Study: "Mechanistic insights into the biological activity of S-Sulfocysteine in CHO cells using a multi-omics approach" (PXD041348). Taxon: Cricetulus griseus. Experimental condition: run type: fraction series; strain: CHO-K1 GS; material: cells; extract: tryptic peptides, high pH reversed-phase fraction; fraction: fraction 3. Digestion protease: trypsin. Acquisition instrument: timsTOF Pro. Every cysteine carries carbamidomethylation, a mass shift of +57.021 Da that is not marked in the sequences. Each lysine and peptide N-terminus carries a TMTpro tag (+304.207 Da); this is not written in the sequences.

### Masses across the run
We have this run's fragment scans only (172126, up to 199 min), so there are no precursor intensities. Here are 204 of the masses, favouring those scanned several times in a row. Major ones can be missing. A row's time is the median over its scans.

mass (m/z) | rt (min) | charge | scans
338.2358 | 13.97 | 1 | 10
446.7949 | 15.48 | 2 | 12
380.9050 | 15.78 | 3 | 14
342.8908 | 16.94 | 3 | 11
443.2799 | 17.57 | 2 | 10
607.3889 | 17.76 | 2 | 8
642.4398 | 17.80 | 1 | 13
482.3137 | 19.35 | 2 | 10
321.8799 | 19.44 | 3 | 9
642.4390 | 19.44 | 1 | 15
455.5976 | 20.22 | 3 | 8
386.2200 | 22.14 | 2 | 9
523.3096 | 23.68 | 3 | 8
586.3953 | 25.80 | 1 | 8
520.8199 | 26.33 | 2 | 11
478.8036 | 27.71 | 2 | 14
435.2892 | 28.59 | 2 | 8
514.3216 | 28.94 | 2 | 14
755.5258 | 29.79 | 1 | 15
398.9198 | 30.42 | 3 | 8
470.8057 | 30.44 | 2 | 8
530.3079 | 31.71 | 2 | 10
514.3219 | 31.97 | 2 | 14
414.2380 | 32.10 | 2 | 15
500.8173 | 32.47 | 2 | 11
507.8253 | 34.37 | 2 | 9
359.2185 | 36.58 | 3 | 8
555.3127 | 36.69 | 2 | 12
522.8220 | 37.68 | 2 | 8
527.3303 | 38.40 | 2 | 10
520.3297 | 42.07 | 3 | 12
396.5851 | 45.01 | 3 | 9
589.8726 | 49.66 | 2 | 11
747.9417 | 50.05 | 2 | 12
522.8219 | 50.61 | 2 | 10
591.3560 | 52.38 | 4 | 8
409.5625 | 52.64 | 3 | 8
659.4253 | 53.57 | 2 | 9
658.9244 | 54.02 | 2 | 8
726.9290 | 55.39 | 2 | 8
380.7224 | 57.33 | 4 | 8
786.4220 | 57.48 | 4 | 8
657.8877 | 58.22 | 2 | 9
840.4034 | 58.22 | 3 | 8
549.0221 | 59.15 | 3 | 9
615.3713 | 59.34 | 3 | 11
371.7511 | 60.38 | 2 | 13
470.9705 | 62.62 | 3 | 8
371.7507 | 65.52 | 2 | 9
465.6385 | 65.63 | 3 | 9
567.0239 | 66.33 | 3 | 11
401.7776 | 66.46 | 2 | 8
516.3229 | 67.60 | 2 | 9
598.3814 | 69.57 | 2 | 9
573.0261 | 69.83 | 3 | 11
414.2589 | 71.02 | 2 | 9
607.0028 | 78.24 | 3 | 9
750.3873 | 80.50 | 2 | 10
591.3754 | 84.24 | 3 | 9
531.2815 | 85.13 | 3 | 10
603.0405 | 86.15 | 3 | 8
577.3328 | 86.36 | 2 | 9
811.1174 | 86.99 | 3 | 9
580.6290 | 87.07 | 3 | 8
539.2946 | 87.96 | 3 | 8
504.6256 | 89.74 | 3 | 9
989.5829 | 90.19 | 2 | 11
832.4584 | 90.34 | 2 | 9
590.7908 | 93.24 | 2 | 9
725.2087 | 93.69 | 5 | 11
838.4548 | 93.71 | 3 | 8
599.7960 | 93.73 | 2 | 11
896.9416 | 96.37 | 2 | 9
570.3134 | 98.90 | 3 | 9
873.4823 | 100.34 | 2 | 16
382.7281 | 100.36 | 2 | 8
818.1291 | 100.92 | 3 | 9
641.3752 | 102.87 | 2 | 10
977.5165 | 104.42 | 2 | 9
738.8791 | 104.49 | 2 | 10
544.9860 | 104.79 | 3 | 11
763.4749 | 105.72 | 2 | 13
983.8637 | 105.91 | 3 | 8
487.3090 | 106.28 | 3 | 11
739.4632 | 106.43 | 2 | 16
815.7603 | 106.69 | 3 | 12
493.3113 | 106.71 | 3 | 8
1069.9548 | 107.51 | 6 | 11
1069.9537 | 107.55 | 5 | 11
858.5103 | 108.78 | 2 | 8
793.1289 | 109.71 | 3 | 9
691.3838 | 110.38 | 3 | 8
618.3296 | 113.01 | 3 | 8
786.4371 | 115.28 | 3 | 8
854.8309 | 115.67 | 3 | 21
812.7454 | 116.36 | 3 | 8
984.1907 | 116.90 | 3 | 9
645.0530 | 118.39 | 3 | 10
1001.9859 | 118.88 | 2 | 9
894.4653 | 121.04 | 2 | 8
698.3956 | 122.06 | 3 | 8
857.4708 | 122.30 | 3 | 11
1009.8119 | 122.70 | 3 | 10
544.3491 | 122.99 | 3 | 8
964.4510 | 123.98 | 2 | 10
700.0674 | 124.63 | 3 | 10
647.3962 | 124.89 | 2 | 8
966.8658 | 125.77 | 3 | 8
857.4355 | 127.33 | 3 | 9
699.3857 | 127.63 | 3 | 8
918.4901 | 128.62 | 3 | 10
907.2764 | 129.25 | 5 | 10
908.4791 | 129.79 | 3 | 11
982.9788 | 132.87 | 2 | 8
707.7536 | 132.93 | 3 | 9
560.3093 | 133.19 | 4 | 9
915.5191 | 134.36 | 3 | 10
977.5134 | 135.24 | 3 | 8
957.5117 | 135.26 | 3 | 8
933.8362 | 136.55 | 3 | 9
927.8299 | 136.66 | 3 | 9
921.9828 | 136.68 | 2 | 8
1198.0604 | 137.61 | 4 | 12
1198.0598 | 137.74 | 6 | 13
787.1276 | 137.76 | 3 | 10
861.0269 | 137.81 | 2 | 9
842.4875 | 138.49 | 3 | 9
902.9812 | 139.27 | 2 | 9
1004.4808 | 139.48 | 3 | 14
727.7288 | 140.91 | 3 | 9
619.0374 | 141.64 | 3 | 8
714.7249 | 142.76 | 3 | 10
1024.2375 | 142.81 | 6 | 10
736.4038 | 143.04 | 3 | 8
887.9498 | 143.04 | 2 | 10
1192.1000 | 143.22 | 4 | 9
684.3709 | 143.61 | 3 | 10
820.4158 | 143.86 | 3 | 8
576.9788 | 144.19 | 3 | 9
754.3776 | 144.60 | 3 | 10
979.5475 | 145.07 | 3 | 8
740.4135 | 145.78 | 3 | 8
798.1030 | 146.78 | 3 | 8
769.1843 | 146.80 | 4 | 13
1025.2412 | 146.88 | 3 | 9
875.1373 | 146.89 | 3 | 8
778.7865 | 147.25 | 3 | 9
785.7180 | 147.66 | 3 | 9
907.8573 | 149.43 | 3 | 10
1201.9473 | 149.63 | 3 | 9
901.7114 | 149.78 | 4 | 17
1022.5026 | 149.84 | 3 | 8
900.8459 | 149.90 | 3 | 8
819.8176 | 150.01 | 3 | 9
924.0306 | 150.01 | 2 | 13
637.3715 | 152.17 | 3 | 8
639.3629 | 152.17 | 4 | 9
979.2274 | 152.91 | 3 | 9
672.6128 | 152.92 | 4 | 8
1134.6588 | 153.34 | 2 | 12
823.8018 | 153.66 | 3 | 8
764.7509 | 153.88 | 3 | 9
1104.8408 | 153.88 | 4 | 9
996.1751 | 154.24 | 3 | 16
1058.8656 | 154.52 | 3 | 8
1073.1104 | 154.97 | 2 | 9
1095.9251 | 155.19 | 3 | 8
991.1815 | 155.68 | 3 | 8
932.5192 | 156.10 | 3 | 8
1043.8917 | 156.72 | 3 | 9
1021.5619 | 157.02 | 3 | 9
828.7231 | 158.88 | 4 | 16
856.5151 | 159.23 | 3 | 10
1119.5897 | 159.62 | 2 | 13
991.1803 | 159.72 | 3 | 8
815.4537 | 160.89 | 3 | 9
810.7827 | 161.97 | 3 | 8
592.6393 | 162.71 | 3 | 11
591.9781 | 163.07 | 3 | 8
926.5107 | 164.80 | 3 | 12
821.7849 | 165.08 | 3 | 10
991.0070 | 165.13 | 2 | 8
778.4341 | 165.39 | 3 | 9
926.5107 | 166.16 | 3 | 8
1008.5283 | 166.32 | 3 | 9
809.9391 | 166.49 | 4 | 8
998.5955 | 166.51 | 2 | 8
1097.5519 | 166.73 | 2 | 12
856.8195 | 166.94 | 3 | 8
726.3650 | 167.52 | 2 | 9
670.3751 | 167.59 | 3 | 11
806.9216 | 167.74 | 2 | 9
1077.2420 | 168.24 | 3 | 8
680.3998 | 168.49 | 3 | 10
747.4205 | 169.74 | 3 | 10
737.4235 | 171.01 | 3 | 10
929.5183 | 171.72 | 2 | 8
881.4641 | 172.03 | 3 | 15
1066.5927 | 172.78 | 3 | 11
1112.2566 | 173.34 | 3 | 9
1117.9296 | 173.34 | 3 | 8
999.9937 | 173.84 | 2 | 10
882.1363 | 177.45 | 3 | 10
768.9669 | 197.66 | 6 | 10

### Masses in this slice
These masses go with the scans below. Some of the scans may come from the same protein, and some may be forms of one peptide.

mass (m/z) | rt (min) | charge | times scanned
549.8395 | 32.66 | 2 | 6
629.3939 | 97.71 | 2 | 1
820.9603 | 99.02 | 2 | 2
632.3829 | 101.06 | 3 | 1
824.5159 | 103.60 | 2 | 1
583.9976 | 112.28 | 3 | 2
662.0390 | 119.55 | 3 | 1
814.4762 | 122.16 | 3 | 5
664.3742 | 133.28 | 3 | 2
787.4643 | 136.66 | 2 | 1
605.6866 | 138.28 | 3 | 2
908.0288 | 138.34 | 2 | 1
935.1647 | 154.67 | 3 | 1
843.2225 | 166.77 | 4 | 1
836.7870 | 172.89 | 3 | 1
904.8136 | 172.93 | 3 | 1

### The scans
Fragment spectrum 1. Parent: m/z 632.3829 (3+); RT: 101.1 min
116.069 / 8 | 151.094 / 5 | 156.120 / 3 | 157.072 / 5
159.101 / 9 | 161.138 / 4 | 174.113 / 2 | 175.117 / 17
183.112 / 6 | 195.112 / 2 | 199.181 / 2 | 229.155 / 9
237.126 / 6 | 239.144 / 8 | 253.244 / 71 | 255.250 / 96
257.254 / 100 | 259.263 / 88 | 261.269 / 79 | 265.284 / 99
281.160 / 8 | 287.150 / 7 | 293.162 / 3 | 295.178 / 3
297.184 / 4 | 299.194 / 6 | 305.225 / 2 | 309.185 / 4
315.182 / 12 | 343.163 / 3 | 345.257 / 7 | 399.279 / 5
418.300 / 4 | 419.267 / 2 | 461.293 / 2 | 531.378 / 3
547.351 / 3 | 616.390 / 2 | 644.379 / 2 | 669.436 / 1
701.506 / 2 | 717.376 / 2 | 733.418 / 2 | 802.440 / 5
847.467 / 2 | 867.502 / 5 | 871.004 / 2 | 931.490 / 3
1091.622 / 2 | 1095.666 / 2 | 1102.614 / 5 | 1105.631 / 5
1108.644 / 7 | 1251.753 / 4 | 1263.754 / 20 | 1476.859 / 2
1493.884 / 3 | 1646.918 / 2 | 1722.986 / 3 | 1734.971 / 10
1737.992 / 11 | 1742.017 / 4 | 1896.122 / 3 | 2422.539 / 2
Peptide candidates:
1. NKLEASIENLR (0.90)
Protein: IQ motif containing GTPase activating protein 2 (Iqgap2, A0A8C2MQW5)
Annotated peaks:
- 175.117: y_1
- 644.379: y_5
- 802.440: y_7
- 931.490: y_8
- 1476.859: y_10
- 547.351: b_4++
- 1251.753: b_6
- 1493.884: b_8

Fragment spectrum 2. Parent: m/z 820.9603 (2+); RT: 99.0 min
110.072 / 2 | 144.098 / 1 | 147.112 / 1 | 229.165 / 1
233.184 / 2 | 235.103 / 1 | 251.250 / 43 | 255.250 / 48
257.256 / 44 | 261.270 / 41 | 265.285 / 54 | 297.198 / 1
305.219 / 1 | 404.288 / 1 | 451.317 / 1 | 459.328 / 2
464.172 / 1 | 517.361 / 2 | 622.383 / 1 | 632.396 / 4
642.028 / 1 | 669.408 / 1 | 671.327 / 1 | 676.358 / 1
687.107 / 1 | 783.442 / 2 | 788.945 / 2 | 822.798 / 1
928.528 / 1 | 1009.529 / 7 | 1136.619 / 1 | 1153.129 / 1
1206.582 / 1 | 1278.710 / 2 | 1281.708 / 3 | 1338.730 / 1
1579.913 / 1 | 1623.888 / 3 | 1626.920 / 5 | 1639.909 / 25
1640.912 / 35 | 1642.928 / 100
Peptide candidates:
1. VLDPENMSK (0.90)
Protein: IQ motif containing GTPase activating protein 2 (Iqgap2, A0A8C2MQW5)
Annotated peaks:
- 451.317: y_1
- 783.442: y_4
- 1009.529: y_6
- 404.288: b_1
- 517.361: b_2
- 632.396: b_3
- 1640.912: precursor

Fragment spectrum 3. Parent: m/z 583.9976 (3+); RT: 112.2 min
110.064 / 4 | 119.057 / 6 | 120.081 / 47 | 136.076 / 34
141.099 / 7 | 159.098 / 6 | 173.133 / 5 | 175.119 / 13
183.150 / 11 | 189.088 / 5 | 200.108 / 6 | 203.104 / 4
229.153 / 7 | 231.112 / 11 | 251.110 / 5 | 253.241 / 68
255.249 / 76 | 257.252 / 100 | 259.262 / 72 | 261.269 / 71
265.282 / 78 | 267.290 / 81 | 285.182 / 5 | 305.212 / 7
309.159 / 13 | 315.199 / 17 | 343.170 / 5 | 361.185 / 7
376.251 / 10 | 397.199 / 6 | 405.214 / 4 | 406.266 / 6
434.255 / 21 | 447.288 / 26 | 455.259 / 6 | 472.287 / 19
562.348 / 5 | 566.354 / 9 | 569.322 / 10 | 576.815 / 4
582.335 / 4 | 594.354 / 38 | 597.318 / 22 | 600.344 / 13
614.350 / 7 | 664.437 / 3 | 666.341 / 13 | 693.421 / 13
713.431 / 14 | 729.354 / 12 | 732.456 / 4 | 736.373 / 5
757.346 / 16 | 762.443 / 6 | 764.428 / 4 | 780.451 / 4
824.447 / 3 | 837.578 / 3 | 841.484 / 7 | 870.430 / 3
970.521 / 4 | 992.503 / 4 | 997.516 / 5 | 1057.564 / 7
Peptide candidates:
1. AAFVSEQLQPLSR (0.99)
Protein: Integrin alpha-3 (ITGA3, P17852)
Annotated peaks:
- 175.119: y_1
- 472.287: y_4
- 600.344: y_5
- 713.431: y_6
- 841.484: y_7
- 970.521: y_8
- 1057.564: y_9
- 376.251: b_1
- 447.288: b_2
- 594.354: b_3
- 693.421: b_4
- 780.451: b_5
- 455.259: y_4-NH3
- 582.335: y_5-H2O
- 824.447: y_7-NH3
- 762.443: b_5-H2O
- 566.354: a_3
- 405.214: int AFVS
- 120.081: immonium F
- 305.212: cleaved tag

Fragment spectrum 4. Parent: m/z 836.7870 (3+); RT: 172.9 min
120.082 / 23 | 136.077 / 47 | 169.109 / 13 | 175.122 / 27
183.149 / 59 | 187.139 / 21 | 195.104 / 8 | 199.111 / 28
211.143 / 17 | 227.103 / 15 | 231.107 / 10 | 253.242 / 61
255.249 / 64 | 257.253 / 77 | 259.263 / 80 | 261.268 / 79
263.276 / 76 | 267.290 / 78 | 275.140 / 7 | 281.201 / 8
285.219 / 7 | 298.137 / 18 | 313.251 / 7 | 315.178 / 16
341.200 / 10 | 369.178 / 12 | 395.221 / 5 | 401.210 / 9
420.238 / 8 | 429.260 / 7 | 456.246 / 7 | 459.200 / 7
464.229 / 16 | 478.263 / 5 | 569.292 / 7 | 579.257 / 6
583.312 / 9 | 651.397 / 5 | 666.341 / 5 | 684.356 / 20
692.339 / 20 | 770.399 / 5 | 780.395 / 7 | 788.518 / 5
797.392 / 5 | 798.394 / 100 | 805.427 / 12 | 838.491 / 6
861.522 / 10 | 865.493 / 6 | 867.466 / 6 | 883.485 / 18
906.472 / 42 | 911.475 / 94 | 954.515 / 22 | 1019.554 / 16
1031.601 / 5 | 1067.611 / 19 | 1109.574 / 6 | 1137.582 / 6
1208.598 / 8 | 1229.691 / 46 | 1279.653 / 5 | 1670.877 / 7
Peptide candidates:
1. DYTNLPEAAPLLTILDMSAR (0.99)
Protein: Nucleoredoxin (Nxn, A0A8C2M2Q5)
Annotated peaks:
- 175.122: y_1
- 464.229: y_4
- 579.257: y_5
- 692.339: y_6
- 805.427: y_7
- 906.472: y_8
- 1019.554: y_9
- 1229.691: y_11
- 420.238: b_1
- 583.312: b_2
- 684.356: b_3
- 798.394: b_4
- 911.475: b_5
- 1137.582: b_7
- 1208.598: b_8
- 1279.653: b_9
- 315.178: y_3-H2O
- 954.515: y_18-H2O++
- 666.341: b_3-H2O
- 780.395: b_4-H2O
- 770.399: a_4
- 883.485: a_5
- 1109.574: a_7
- 369.178: int PEAA
- 136.077: immonium Y

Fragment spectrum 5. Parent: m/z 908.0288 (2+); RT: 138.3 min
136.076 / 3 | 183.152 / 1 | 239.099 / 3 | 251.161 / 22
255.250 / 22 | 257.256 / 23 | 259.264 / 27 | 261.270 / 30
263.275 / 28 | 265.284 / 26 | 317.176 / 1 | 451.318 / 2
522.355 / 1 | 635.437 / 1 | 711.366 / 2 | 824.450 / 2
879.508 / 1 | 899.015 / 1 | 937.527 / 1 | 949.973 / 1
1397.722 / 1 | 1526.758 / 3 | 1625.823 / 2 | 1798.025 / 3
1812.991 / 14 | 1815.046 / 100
Peptide candidates:
1. YQDILNEIAK (0.90)
Protein: IQ motif containing GTPase activating protein 2 (Iqgap2, A0A8C2MQW5)
Annotated peaks:
- 451.318: y_1
- 522.355: y_2
- 635.437: y_3
- 711.366: b_3
- 824.450: b_4
- 937.527: b_5
- 899.015: precursor-H2O++
- 1815.046: precursor
- 136.076: immonium Y

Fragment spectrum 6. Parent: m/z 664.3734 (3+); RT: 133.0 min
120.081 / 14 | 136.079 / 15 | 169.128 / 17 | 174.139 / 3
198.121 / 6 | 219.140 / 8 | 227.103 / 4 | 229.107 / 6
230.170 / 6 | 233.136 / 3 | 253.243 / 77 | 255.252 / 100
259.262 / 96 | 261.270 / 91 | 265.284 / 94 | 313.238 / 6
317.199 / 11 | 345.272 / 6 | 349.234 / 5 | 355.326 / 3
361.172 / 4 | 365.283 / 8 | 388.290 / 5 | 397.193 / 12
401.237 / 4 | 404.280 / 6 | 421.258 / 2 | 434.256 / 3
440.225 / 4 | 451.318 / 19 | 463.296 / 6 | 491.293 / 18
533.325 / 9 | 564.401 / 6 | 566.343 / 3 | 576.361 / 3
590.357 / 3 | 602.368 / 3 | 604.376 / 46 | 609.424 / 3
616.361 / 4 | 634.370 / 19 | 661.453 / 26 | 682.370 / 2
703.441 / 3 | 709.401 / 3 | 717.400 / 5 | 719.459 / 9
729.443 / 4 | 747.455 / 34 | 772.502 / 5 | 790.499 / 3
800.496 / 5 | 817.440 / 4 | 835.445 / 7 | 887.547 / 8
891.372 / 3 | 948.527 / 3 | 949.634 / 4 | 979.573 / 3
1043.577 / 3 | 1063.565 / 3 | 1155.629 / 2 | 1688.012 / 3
Peptide candidates:
1. WLPVQDLGT[Dehydrated]EDK (0.25)
2. WLPVQDLGTE[Dehydrated]DK (0.10)
3. something else (0.65)
Protein: Signal peptidase complex subunit 1 (Spcs1, A0A3L7GUZ6), if the peptide is right
Annotated peaks under the best match:
- 451.318: y_1
- 566.343: y_2
- 835.445: y_5
- 948.527: y_6
- 1063.565: y_7
- 491.293: b_1
- 604.376: b_2
- 800.496: b_4
- 1043.577: b_6
- 817.440: y_5-H2O
- 463.296: a_1
- 772.502: a_4

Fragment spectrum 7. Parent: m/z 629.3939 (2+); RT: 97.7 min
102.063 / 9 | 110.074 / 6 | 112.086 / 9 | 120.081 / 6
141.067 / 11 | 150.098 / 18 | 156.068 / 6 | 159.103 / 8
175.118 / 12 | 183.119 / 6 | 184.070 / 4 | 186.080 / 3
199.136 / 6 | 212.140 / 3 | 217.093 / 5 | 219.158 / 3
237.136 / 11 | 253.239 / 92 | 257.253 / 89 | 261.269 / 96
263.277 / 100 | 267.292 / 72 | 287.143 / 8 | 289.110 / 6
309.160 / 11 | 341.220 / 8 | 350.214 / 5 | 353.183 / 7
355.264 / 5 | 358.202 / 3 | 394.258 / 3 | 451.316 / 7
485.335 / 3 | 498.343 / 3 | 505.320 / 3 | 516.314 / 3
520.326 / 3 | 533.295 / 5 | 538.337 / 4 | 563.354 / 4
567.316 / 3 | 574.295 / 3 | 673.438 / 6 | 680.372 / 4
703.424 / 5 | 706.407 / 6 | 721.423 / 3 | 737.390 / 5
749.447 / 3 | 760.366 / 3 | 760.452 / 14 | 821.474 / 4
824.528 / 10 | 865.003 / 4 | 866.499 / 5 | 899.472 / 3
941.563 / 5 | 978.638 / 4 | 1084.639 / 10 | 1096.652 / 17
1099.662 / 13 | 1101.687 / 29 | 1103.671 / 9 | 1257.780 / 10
Peptide candidates:
1. EVVAGPLLR (0.90)
Protein: Nucleoredoxin (Nxn, A0A8C2M2Q5)
Annotated peaks:
- 175.118: y_1
- 498.343: y_4
- 824.528: y_8
- 703.424: b_4
- 760.452: b_5
- 538.337: y_5-NH3
- 505.320: a_2
- 1257.780: precursor
- 112.086: immonium R-NH3

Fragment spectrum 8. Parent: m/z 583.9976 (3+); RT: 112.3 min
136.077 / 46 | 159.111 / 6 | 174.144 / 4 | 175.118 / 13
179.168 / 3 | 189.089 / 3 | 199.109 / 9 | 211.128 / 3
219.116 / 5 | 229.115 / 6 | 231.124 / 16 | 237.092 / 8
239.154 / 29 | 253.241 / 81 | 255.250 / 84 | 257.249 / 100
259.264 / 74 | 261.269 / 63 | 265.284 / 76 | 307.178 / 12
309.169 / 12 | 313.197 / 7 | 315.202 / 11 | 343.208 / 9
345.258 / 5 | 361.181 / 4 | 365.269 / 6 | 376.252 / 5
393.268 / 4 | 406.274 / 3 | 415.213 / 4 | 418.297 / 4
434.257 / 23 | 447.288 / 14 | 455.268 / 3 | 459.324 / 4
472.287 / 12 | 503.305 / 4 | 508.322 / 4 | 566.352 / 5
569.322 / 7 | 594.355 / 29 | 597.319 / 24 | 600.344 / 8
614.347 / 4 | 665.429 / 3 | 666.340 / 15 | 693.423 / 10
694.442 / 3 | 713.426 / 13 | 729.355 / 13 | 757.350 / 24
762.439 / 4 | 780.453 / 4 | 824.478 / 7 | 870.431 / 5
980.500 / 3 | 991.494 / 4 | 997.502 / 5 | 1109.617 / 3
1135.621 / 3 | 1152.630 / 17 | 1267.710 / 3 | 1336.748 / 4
The same precursor as scan 3 and at about the same time. The peaks in common include scan 3's b_2, b_3, b_4, b_5, y_1, y_4, y_5 and y_6.
Peptide candidates:
1. AAFVSEQLQPLSR (0.90)
Protein: Integrin alpha-3 (ITGA3, P17852)
Annotated peaks:
- 175.118: y_1
- 472.287: y_4
- 600.344: y_5
- 713.426: y_6
- 376.252: b_1
- 447.288: b_2
- 594.355: b_3
- 693.423: b_4
- 780.453: b_5
- 762.439: b_5-H2O
- 665.429: a_4

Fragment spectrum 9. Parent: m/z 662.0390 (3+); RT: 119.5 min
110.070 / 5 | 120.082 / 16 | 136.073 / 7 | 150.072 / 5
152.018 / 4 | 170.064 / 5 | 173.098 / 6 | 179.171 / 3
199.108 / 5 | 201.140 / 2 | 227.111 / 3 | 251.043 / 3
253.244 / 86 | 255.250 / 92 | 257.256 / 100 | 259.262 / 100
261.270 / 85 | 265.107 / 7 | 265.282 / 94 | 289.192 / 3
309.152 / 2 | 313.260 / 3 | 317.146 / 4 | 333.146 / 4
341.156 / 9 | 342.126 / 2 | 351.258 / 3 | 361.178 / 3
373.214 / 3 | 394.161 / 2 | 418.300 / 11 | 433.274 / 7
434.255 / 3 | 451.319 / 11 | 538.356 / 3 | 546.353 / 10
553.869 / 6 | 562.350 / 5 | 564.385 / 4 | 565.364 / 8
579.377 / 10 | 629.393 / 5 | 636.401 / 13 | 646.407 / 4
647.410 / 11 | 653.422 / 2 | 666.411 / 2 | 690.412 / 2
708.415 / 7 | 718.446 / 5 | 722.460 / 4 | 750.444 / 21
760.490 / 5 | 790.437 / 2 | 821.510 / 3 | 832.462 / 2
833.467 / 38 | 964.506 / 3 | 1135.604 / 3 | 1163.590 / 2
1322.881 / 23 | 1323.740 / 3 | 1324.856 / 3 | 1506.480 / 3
Peptide candidates:
1. QLTADMQALEQK (0.90)
Protein: KN motif and ankyrin repeat domain-containing protein 1 isoform X1 (Kank1, A0A8C2MR27)
Annotated peaks:
- 451.319: y_1
- 579.377: y_2
- 708.415: y_3
- 821.510: y_4
- 433.274: b_1
- 546.353: b_2
- 647.410: b_3
- 718.446: b_4
- 833.467: b_5
- 964.506: b_6
- 1163.590: b_8
- 562.350: y_2-NH3
- 690.412: y_3-H2O
- 629.393: b_3-H2O
- 1135.604: a_8

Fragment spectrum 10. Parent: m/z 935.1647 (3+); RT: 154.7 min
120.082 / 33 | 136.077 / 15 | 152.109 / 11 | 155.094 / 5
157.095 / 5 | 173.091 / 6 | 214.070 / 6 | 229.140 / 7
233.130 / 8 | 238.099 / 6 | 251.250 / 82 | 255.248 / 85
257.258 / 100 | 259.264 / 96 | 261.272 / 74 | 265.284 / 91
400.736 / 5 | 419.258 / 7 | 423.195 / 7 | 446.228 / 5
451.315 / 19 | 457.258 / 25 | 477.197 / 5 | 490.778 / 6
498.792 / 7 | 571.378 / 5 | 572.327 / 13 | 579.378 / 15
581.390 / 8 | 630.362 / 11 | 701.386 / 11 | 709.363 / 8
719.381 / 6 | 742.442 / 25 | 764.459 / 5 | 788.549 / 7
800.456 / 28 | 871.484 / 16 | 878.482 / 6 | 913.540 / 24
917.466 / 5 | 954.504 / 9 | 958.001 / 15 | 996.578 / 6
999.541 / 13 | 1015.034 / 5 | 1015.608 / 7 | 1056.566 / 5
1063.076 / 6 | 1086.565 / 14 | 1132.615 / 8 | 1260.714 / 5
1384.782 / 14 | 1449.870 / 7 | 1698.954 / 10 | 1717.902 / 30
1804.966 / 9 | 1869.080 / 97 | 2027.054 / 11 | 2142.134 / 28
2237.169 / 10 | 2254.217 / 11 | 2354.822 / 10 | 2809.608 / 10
Peptide candidates:
1. NPNAVLTFVDDNLSQEYQK (0.99)
Protein: IQ motif containing GTPase activating protein 2 (Iqgap2, A0A8C2MQW5)
Annotated peaks:
- 451.315: y_1
- 579.378: y_2
- 742.442: y_3
- 871.484: y_4
- 999.541: y_5
- 1086.565: y_6
- 419.258: b_1
- 630.362: b_3
- 701.386: b_4
- 800.456: b_5
- 913.540: b_6
- 1260.714: b_9
- 1717.902: b_13
- 1804.966: b_14
- 996.578: b_7-H2O
- 477.197: int FVDD
- 120.082: immonium F
- 136.077: immonium Y

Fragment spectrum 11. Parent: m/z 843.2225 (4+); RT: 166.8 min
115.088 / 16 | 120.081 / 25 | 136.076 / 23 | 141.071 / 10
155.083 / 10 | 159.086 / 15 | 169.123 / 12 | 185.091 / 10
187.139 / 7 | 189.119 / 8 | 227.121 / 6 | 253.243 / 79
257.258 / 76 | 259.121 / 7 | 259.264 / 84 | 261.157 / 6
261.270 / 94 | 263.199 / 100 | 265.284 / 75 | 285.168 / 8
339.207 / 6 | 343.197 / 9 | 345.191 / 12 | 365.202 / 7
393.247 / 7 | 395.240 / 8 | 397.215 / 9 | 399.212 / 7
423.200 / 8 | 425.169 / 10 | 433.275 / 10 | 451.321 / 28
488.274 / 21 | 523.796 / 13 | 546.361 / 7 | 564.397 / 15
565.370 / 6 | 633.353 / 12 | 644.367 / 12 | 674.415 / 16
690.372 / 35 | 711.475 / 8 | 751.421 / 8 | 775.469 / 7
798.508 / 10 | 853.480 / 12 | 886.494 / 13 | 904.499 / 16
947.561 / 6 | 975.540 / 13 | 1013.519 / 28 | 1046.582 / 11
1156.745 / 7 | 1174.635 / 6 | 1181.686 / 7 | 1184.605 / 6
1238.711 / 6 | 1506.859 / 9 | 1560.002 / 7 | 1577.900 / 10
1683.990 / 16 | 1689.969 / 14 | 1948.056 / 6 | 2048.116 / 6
Peptide candidates:
1. QEAGPPEPDLASAPQLLLGPQGTSFLK (0.90)
Protein: MKL/myocardin-like protein 1 (I79_015155, G3HW08)
Annotated peaks:
- 451.321: y_1
- 564.397: y_2
- 711.475: y_3
- 798.508: y_4
- 1181.686: y_8
- 1238.711: y_9
- 433.275: b_1
- 633.353: b_3
- 690.372: b_4
- 1013.519: b_7
- 120.081: immonium F

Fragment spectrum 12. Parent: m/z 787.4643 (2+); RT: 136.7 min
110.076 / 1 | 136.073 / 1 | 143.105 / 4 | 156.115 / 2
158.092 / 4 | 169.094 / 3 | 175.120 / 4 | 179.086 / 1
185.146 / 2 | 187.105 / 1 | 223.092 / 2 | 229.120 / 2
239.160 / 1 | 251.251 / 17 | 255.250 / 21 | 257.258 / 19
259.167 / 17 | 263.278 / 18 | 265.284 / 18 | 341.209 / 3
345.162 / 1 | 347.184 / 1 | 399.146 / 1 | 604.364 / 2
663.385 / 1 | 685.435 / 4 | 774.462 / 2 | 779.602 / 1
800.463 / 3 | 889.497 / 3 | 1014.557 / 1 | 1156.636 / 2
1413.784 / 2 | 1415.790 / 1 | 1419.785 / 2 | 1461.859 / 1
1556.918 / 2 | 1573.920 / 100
Peptide candidates:
1. LAAVDDINAVLR (0.90)
Protein: IQ motif containing GTPase activating protein 2 (Iqgap2, A0A8C2MQW5)
Annotated peaks:
- 175.120: y_1
- 685.435: y_6
- 800.463: y_7
- 1014.557: y_9
- 1156.636: y_11
- 774.462: b_5
- 889.497: b_6
- 158.092: y_1-NH3
- 1573.920: precursor

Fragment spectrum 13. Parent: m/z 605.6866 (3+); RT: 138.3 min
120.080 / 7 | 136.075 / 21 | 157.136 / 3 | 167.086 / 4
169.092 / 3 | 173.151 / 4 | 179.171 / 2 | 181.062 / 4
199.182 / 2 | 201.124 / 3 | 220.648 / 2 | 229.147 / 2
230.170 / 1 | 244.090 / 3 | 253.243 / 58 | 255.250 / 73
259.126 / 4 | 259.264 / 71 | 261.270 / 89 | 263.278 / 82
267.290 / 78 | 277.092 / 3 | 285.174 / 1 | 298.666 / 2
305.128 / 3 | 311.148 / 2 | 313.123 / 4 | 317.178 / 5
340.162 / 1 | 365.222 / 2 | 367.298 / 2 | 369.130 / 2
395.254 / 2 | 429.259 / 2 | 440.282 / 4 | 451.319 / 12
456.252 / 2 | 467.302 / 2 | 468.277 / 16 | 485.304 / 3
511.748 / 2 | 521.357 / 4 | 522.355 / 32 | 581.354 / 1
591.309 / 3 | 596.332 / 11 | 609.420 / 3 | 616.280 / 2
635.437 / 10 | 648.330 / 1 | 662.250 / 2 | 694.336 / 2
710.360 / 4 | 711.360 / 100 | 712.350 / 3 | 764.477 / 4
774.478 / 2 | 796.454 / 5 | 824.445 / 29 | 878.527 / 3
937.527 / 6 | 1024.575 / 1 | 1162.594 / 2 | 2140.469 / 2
Same neutral mass as scan 5, in a different charge state and at about the same time. Shared peaks include that scan's b_3, b_4, b_5, y_1, y_2 and y_3.
Peptide candidates:
1. YQDILNEIAK (0.99)
Protein: IQ motif containing GTPase activating protein 2 (Iqgap2, A0A8C2MQW5)
Annotated peaks:
- 451.319: y_1
- 522.355: y_2
- 635.437: y_3
- 764.477: y_4
- 878.527: y_5
- 468.277: b_1
- 596.332: b_2
- 711.360: b_3
- 824.445: b_4
- 937.527: b_5
- 694.336: b_3-NH3
- 1162.594: b_7-H2O
- 440.282: a_1
- 796.454: a_4
- 136.075: immonium Y

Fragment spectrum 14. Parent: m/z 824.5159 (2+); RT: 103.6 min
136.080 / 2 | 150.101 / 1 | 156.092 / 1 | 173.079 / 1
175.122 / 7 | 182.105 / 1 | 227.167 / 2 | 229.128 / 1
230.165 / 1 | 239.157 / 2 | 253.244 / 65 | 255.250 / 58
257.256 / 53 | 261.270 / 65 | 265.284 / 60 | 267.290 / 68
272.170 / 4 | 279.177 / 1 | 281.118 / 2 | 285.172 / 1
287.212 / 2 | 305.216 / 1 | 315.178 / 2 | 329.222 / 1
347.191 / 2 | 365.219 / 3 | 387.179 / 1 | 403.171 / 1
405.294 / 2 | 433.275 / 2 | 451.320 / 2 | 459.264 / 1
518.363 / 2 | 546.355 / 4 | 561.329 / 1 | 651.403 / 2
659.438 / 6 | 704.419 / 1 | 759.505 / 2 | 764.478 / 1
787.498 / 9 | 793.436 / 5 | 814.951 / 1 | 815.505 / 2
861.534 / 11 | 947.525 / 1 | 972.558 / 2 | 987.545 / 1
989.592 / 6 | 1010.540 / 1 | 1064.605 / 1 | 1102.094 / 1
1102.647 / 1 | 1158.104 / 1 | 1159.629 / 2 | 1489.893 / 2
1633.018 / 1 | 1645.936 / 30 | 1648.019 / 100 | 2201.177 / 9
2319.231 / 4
Peptide candidates:
1. QLIQPIAEK (0.90)
Protein: Nucleoredoxin (Nxn, A0A8C2M2Q5)
Annotated peaks:
- 451.320: y_1
- 651.403: y_3
- 764.478: y_4
- 861.534: y_5
- 989.592: y_6
- 433.275: b_1
- 546.355: b_2
- 659.438: b_3
- 787.498: b_4
- 972.558: y_6-NH3
- 518.363: a_2
- 759.505: a_4
- 815.505: precursor-H2O++
- 1648.019: precursor
- 305.216: cleaved tag

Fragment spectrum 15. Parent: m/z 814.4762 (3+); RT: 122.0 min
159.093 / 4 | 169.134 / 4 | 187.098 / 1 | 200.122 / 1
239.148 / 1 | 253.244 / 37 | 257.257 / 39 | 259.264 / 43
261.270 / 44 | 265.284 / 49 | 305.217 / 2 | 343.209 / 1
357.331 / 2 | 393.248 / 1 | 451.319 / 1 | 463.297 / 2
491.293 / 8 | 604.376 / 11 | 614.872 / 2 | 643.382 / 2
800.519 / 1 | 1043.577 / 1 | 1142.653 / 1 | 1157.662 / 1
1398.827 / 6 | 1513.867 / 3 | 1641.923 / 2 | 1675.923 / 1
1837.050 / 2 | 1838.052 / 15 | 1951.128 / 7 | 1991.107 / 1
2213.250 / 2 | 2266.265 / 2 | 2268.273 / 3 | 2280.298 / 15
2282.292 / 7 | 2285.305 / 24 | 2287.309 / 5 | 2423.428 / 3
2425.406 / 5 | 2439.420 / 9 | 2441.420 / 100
Peptide candidates:
1. WLPVQDLGTEDKK (0.90)
Protein: Signal peptidase complex subunit 1 (Spcs1, A0A3L7GUZ6)
Annotated peaks:
- 451.319: y_1
- 614.872: y_5++
- 643.382: y_6++
- 1513.867: y_8
- 1641.923: y_9
- 1838.052: y_11
- 1951.128: y_12
- 491.293: b_1
- 604.376: b_2
- 1043.577: b_6
- 1991.107: b_12
- 463.297: a_1
- 2441.420: precursor
- 159.093: immonium W

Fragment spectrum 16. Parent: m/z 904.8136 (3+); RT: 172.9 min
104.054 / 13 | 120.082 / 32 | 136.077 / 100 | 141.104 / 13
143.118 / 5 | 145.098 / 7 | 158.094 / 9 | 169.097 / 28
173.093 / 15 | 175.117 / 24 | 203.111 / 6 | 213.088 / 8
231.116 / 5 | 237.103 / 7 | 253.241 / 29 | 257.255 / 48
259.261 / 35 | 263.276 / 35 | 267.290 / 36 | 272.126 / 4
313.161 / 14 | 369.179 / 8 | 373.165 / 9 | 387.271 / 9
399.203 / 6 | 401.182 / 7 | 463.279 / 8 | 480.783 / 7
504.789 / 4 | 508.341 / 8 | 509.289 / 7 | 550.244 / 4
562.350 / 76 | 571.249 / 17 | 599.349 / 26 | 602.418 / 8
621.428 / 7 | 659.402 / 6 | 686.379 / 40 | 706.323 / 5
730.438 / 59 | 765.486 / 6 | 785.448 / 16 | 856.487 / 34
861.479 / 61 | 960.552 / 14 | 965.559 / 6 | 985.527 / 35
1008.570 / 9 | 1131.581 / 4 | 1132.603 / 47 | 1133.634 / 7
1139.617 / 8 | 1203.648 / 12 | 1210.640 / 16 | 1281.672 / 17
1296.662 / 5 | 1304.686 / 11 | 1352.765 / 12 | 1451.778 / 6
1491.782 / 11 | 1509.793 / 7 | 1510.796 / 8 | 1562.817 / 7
Peptide candidates:
1. SAVPAMVGDYITAFEAVSPDVLR (0.99)
Protein: KN motif and ankyrin repeat domain-containing protein 1 isoform X1 (Kank1, A0A8C2MR27)
Annotated peaks:
- 175.117: y_1
- 387.271: y_3
- 599.349: y_5
- 686.379: y_6
- 785.448: y_7
- 856.487: y_8
- 985.527: y_9
- 1203.648: y_11
- 1304.686: y_12
- 463.279: b_2
- 562.350: b_3
- 659.402: b_4
- 730.438: b_5
- 861.479: b_6
- 960.552: b_7
- 1132.603: b_9
- 1509.793: b_12
- 158.094: y_1-NH3
- 1491.782: b_12-H2O
- 1562.817: b_13-H2O
- 145.098: int TA-CO
- 169.097: int PA
- 173.093: int TA
- 213.088: int PD
- 231.116: int MV
- 399.203: int VPAM
- 571.249: int PAMVGD
- 104.054: immonium M
- 120.082: immonium F
- 136.077: immonium Y
- 1510.796: b_12 M+1

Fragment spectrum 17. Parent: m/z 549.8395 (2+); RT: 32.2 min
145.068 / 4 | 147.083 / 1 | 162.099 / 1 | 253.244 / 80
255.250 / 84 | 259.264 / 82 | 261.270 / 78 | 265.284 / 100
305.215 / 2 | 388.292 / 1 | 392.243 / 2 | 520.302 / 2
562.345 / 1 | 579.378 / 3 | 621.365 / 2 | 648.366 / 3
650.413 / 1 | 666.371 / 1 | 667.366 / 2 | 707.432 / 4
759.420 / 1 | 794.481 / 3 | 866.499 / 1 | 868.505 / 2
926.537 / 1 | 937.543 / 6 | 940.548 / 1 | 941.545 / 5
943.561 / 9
Peptide candidates: no confident match

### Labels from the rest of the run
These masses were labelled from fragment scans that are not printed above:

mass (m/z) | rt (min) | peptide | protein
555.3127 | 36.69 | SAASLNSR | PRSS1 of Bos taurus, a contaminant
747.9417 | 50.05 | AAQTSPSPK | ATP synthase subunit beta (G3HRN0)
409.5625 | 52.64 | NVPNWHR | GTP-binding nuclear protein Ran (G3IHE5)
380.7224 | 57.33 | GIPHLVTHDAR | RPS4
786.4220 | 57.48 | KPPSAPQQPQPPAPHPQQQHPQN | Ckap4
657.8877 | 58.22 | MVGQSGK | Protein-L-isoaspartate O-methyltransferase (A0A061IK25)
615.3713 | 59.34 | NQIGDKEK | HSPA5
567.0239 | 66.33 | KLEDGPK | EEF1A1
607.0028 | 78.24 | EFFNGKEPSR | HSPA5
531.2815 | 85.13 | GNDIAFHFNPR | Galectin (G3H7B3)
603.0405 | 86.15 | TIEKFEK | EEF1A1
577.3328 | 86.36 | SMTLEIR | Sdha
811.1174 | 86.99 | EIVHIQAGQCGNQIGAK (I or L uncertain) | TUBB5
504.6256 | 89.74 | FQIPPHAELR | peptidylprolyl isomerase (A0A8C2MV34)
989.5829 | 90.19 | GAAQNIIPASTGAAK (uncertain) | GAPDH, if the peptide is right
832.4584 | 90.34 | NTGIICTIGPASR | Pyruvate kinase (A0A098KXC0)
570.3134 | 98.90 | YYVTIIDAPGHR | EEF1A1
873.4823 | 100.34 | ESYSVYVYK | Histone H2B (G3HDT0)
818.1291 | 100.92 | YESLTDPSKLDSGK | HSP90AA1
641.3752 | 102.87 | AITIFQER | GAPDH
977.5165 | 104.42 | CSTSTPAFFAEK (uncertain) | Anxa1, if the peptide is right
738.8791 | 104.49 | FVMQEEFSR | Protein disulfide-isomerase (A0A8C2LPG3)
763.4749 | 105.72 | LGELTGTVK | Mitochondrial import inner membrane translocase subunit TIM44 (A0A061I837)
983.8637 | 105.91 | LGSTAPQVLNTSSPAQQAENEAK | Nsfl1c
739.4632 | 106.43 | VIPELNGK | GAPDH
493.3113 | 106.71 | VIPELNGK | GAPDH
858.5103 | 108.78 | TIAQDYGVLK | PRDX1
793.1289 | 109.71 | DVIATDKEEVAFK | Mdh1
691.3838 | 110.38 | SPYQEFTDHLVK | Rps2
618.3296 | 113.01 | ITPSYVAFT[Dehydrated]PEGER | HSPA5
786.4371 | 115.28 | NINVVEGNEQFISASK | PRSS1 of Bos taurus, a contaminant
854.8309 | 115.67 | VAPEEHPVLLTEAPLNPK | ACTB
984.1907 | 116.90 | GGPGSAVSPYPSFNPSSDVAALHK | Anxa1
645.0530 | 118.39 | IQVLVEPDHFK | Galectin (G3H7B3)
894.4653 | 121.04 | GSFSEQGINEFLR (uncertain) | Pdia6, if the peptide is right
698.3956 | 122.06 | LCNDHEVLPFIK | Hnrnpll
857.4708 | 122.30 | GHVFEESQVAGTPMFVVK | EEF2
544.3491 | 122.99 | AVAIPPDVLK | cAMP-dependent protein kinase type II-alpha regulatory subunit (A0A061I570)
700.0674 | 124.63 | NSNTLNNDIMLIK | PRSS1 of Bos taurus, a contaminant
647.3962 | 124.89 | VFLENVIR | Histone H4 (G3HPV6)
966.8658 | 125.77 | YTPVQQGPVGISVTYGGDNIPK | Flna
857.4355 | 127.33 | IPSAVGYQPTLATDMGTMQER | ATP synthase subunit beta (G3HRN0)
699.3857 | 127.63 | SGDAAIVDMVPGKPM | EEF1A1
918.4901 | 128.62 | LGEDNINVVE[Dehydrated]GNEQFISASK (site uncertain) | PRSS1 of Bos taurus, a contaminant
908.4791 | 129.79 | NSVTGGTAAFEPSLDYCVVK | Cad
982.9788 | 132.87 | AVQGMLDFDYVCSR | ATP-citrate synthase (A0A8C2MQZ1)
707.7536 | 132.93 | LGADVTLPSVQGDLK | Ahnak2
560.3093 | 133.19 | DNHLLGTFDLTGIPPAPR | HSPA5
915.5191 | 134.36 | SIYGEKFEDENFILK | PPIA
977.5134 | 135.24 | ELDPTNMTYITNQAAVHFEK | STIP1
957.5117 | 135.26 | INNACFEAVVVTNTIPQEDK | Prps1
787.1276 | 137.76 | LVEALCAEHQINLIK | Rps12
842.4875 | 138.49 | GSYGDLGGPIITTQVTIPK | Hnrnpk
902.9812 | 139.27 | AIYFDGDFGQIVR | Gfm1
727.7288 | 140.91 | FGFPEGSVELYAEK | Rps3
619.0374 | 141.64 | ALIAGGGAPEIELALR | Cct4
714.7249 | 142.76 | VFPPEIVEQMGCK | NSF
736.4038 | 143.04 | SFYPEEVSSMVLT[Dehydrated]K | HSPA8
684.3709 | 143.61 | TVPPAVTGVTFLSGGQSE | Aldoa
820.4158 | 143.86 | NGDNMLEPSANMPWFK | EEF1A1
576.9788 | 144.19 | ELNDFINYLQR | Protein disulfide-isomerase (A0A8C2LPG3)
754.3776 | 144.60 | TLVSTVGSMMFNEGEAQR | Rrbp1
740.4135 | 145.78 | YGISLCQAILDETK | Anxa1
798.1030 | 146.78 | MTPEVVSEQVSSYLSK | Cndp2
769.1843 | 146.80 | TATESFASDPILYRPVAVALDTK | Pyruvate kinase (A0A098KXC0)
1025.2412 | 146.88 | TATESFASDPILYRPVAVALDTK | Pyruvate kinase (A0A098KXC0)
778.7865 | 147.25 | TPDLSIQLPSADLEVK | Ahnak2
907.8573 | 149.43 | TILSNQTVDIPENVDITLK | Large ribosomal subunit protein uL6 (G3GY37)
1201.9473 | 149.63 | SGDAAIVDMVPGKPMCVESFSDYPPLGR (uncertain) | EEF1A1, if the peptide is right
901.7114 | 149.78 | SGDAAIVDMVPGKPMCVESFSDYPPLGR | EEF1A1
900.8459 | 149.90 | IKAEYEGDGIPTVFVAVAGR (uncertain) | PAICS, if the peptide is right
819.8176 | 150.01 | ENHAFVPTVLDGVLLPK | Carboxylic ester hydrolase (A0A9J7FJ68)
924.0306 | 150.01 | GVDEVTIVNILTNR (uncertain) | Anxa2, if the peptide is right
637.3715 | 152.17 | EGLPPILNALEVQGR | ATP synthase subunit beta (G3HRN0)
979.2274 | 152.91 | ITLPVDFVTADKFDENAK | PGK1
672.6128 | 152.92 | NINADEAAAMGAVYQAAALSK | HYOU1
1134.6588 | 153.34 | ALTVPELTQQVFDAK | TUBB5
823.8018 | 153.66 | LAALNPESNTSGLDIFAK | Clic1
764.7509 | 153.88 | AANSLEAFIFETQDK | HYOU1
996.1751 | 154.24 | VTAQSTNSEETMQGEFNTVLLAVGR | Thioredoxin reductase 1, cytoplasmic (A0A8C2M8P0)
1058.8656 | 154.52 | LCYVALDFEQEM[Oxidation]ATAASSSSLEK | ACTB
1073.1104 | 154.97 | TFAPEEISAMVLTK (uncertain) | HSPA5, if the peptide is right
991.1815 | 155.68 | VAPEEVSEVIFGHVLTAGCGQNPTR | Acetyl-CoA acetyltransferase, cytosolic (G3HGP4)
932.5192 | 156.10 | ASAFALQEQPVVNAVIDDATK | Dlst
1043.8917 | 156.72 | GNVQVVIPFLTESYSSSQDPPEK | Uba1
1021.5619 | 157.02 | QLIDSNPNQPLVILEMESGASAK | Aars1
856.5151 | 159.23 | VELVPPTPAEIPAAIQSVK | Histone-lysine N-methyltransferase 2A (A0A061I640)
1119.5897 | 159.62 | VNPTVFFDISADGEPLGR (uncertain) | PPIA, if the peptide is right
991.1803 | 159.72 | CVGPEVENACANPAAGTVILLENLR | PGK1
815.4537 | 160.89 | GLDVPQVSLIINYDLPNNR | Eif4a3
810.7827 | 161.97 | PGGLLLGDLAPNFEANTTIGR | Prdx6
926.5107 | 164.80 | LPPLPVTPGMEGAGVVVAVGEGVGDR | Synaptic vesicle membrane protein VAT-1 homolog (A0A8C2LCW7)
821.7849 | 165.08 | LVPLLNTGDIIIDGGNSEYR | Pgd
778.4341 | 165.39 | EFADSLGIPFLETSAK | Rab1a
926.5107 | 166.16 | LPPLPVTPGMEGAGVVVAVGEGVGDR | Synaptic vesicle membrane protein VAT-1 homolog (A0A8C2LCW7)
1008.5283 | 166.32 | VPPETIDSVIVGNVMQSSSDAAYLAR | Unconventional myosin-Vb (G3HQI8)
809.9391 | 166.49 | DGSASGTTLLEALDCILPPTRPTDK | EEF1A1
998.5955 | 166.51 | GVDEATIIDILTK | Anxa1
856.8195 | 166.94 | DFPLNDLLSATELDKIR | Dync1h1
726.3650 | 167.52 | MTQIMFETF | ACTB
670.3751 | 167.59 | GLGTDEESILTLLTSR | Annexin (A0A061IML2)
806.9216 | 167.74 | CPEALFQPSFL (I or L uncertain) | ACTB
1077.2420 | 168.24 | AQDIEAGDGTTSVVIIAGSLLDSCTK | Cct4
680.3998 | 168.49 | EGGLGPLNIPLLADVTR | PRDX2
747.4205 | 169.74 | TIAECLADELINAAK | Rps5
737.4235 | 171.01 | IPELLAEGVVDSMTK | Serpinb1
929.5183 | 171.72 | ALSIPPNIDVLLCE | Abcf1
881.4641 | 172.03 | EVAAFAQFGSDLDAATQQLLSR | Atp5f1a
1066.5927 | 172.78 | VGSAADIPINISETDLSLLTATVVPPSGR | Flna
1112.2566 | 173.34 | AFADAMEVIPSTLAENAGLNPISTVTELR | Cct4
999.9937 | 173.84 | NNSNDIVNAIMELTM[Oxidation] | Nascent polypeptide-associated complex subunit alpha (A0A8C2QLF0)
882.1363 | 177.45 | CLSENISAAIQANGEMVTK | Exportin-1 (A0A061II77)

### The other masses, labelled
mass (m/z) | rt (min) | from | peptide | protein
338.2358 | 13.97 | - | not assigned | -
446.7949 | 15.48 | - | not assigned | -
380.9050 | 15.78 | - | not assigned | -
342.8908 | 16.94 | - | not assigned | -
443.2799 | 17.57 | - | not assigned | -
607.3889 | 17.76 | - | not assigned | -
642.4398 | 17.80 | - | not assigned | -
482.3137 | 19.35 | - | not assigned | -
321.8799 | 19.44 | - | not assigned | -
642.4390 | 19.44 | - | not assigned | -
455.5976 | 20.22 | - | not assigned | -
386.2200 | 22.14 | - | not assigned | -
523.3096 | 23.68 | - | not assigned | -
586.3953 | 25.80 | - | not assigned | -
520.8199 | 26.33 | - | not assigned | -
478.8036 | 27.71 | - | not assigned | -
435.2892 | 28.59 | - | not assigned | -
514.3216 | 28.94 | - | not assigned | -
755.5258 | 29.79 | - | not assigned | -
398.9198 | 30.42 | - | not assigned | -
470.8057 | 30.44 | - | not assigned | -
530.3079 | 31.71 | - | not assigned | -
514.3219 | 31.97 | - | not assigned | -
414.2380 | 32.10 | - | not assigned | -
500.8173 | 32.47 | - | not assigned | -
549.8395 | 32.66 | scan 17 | not assigned | -
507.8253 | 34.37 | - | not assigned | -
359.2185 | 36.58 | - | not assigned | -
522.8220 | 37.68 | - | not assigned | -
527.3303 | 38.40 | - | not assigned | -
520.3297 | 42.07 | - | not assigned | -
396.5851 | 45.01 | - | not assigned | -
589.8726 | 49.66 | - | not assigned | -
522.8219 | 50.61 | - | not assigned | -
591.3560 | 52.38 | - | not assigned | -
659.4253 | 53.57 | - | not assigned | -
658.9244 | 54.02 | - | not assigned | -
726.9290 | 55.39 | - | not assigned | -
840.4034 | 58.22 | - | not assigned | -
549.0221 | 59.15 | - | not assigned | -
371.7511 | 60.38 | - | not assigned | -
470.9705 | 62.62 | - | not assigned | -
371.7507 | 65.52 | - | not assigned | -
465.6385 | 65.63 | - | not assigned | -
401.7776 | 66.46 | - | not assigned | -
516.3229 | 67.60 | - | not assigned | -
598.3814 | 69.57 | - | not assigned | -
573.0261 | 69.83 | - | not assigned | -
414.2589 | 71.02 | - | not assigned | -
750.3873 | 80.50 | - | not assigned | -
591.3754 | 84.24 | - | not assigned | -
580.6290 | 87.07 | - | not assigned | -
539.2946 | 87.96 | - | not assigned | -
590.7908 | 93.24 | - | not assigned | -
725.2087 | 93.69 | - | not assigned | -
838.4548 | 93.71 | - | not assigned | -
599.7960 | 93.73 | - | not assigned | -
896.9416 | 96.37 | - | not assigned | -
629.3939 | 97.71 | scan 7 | EVVAGPLLR | Nxn
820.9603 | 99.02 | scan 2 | VLDPENMSK | Iqgap2
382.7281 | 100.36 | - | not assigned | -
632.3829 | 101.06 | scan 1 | NKLEASIENLR | Iqgap2
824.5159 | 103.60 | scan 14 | QLIQPIAEK | Nxn
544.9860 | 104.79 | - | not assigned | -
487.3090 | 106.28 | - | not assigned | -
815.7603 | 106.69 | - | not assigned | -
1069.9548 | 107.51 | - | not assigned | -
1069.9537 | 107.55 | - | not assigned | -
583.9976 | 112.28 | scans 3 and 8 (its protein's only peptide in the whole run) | AAFVSEQLQPLSR | ITGA3 (rests on one peptide)
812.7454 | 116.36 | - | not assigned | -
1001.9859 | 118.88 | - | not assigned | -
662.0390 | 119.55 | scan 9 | QLTADMQALEQK | Kank1
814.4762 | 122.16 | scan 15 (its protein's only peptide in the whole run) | WLPVQDLGTEDKK | Spcs1 (rests on one peptide)
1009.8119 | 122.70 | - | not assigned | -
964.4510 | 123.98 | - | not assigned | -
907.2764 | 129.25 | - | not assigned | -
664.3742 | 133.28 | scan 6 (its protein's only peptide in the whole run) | WLPVQDLGT[Dehydrated]EDK (only a guess) | Spcs1, if the peptide is right (rests on one peptide)
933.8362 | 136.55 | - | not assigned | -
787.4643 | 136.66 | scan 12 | LAAVDDINAVLR | Iqgap2
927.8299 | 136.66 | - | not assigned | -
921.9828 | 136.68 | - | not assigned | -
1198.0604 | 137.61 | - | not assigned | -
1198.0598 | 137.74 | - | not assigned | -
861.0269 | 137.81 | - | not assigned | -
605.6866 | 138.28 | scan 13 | YQDILNEIAK | Iqgap2
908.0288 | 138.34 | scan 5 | YQDILNEIAK | Iqgap2
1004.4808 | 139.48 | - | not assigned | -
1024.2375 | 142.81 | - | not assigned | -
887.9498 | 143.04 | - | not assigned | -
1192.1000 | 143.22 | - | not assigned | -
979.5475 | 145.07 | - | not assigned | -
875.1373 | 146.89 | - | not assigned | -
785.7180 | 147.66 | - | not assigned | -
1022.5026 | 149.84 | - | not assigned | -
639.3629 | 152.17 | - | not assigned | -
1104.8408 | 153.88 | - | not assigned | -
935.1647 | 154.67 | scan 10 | NPNAVLTFVDDNLSQEYQK | Iqgap2
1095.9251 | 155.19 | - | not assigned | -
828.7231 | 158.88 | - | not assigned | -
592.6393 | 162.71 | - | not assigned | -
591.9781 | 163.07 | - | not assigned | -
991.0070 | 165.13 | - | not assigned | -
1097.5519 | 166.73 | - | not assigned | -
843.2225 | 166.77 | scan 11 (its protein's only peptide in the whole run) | QEAGPPEPDLASAPQLLLGPQGTSFLK | MKL/myocardin-like protein 1 (G3HW08) (rests on one peptide)
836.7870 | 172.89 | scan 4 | DYTNLPEAAPLLTILDMSAR | Nxn
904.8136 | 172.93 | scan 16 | SAVPAMVGDYITAFEAVSPDVLR | Kank1
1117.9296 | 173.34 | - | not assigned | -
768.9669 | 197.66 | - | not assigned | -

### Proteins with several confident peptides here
- Scans 1, 2, 5, 10, 12 and 13: 5 peptides of IQ motif containing GTPase activating protein 2 (Iqgap2, A0A8C2MQW5). These scans cover residues 239-257, 304-315, 506-514, 1042-1052 and 1393-1402 of its 1575 residues.
- Scans 4, 7 and 14: 3 peptides of Nucleoredoxin (Nxn, A0A8C2M2Q5). These scans cover residues 172-180, 346-354 and 384-403 of its 435 residues.
- Scans 9 and 16: 2 peptides of KN motif and ankyrin repeat domain-containing protein 1 isoform X1 (Kank1, A0A8C2MR27). These scans cover residues 369-380 and 1138-1160 of its 1360 residues.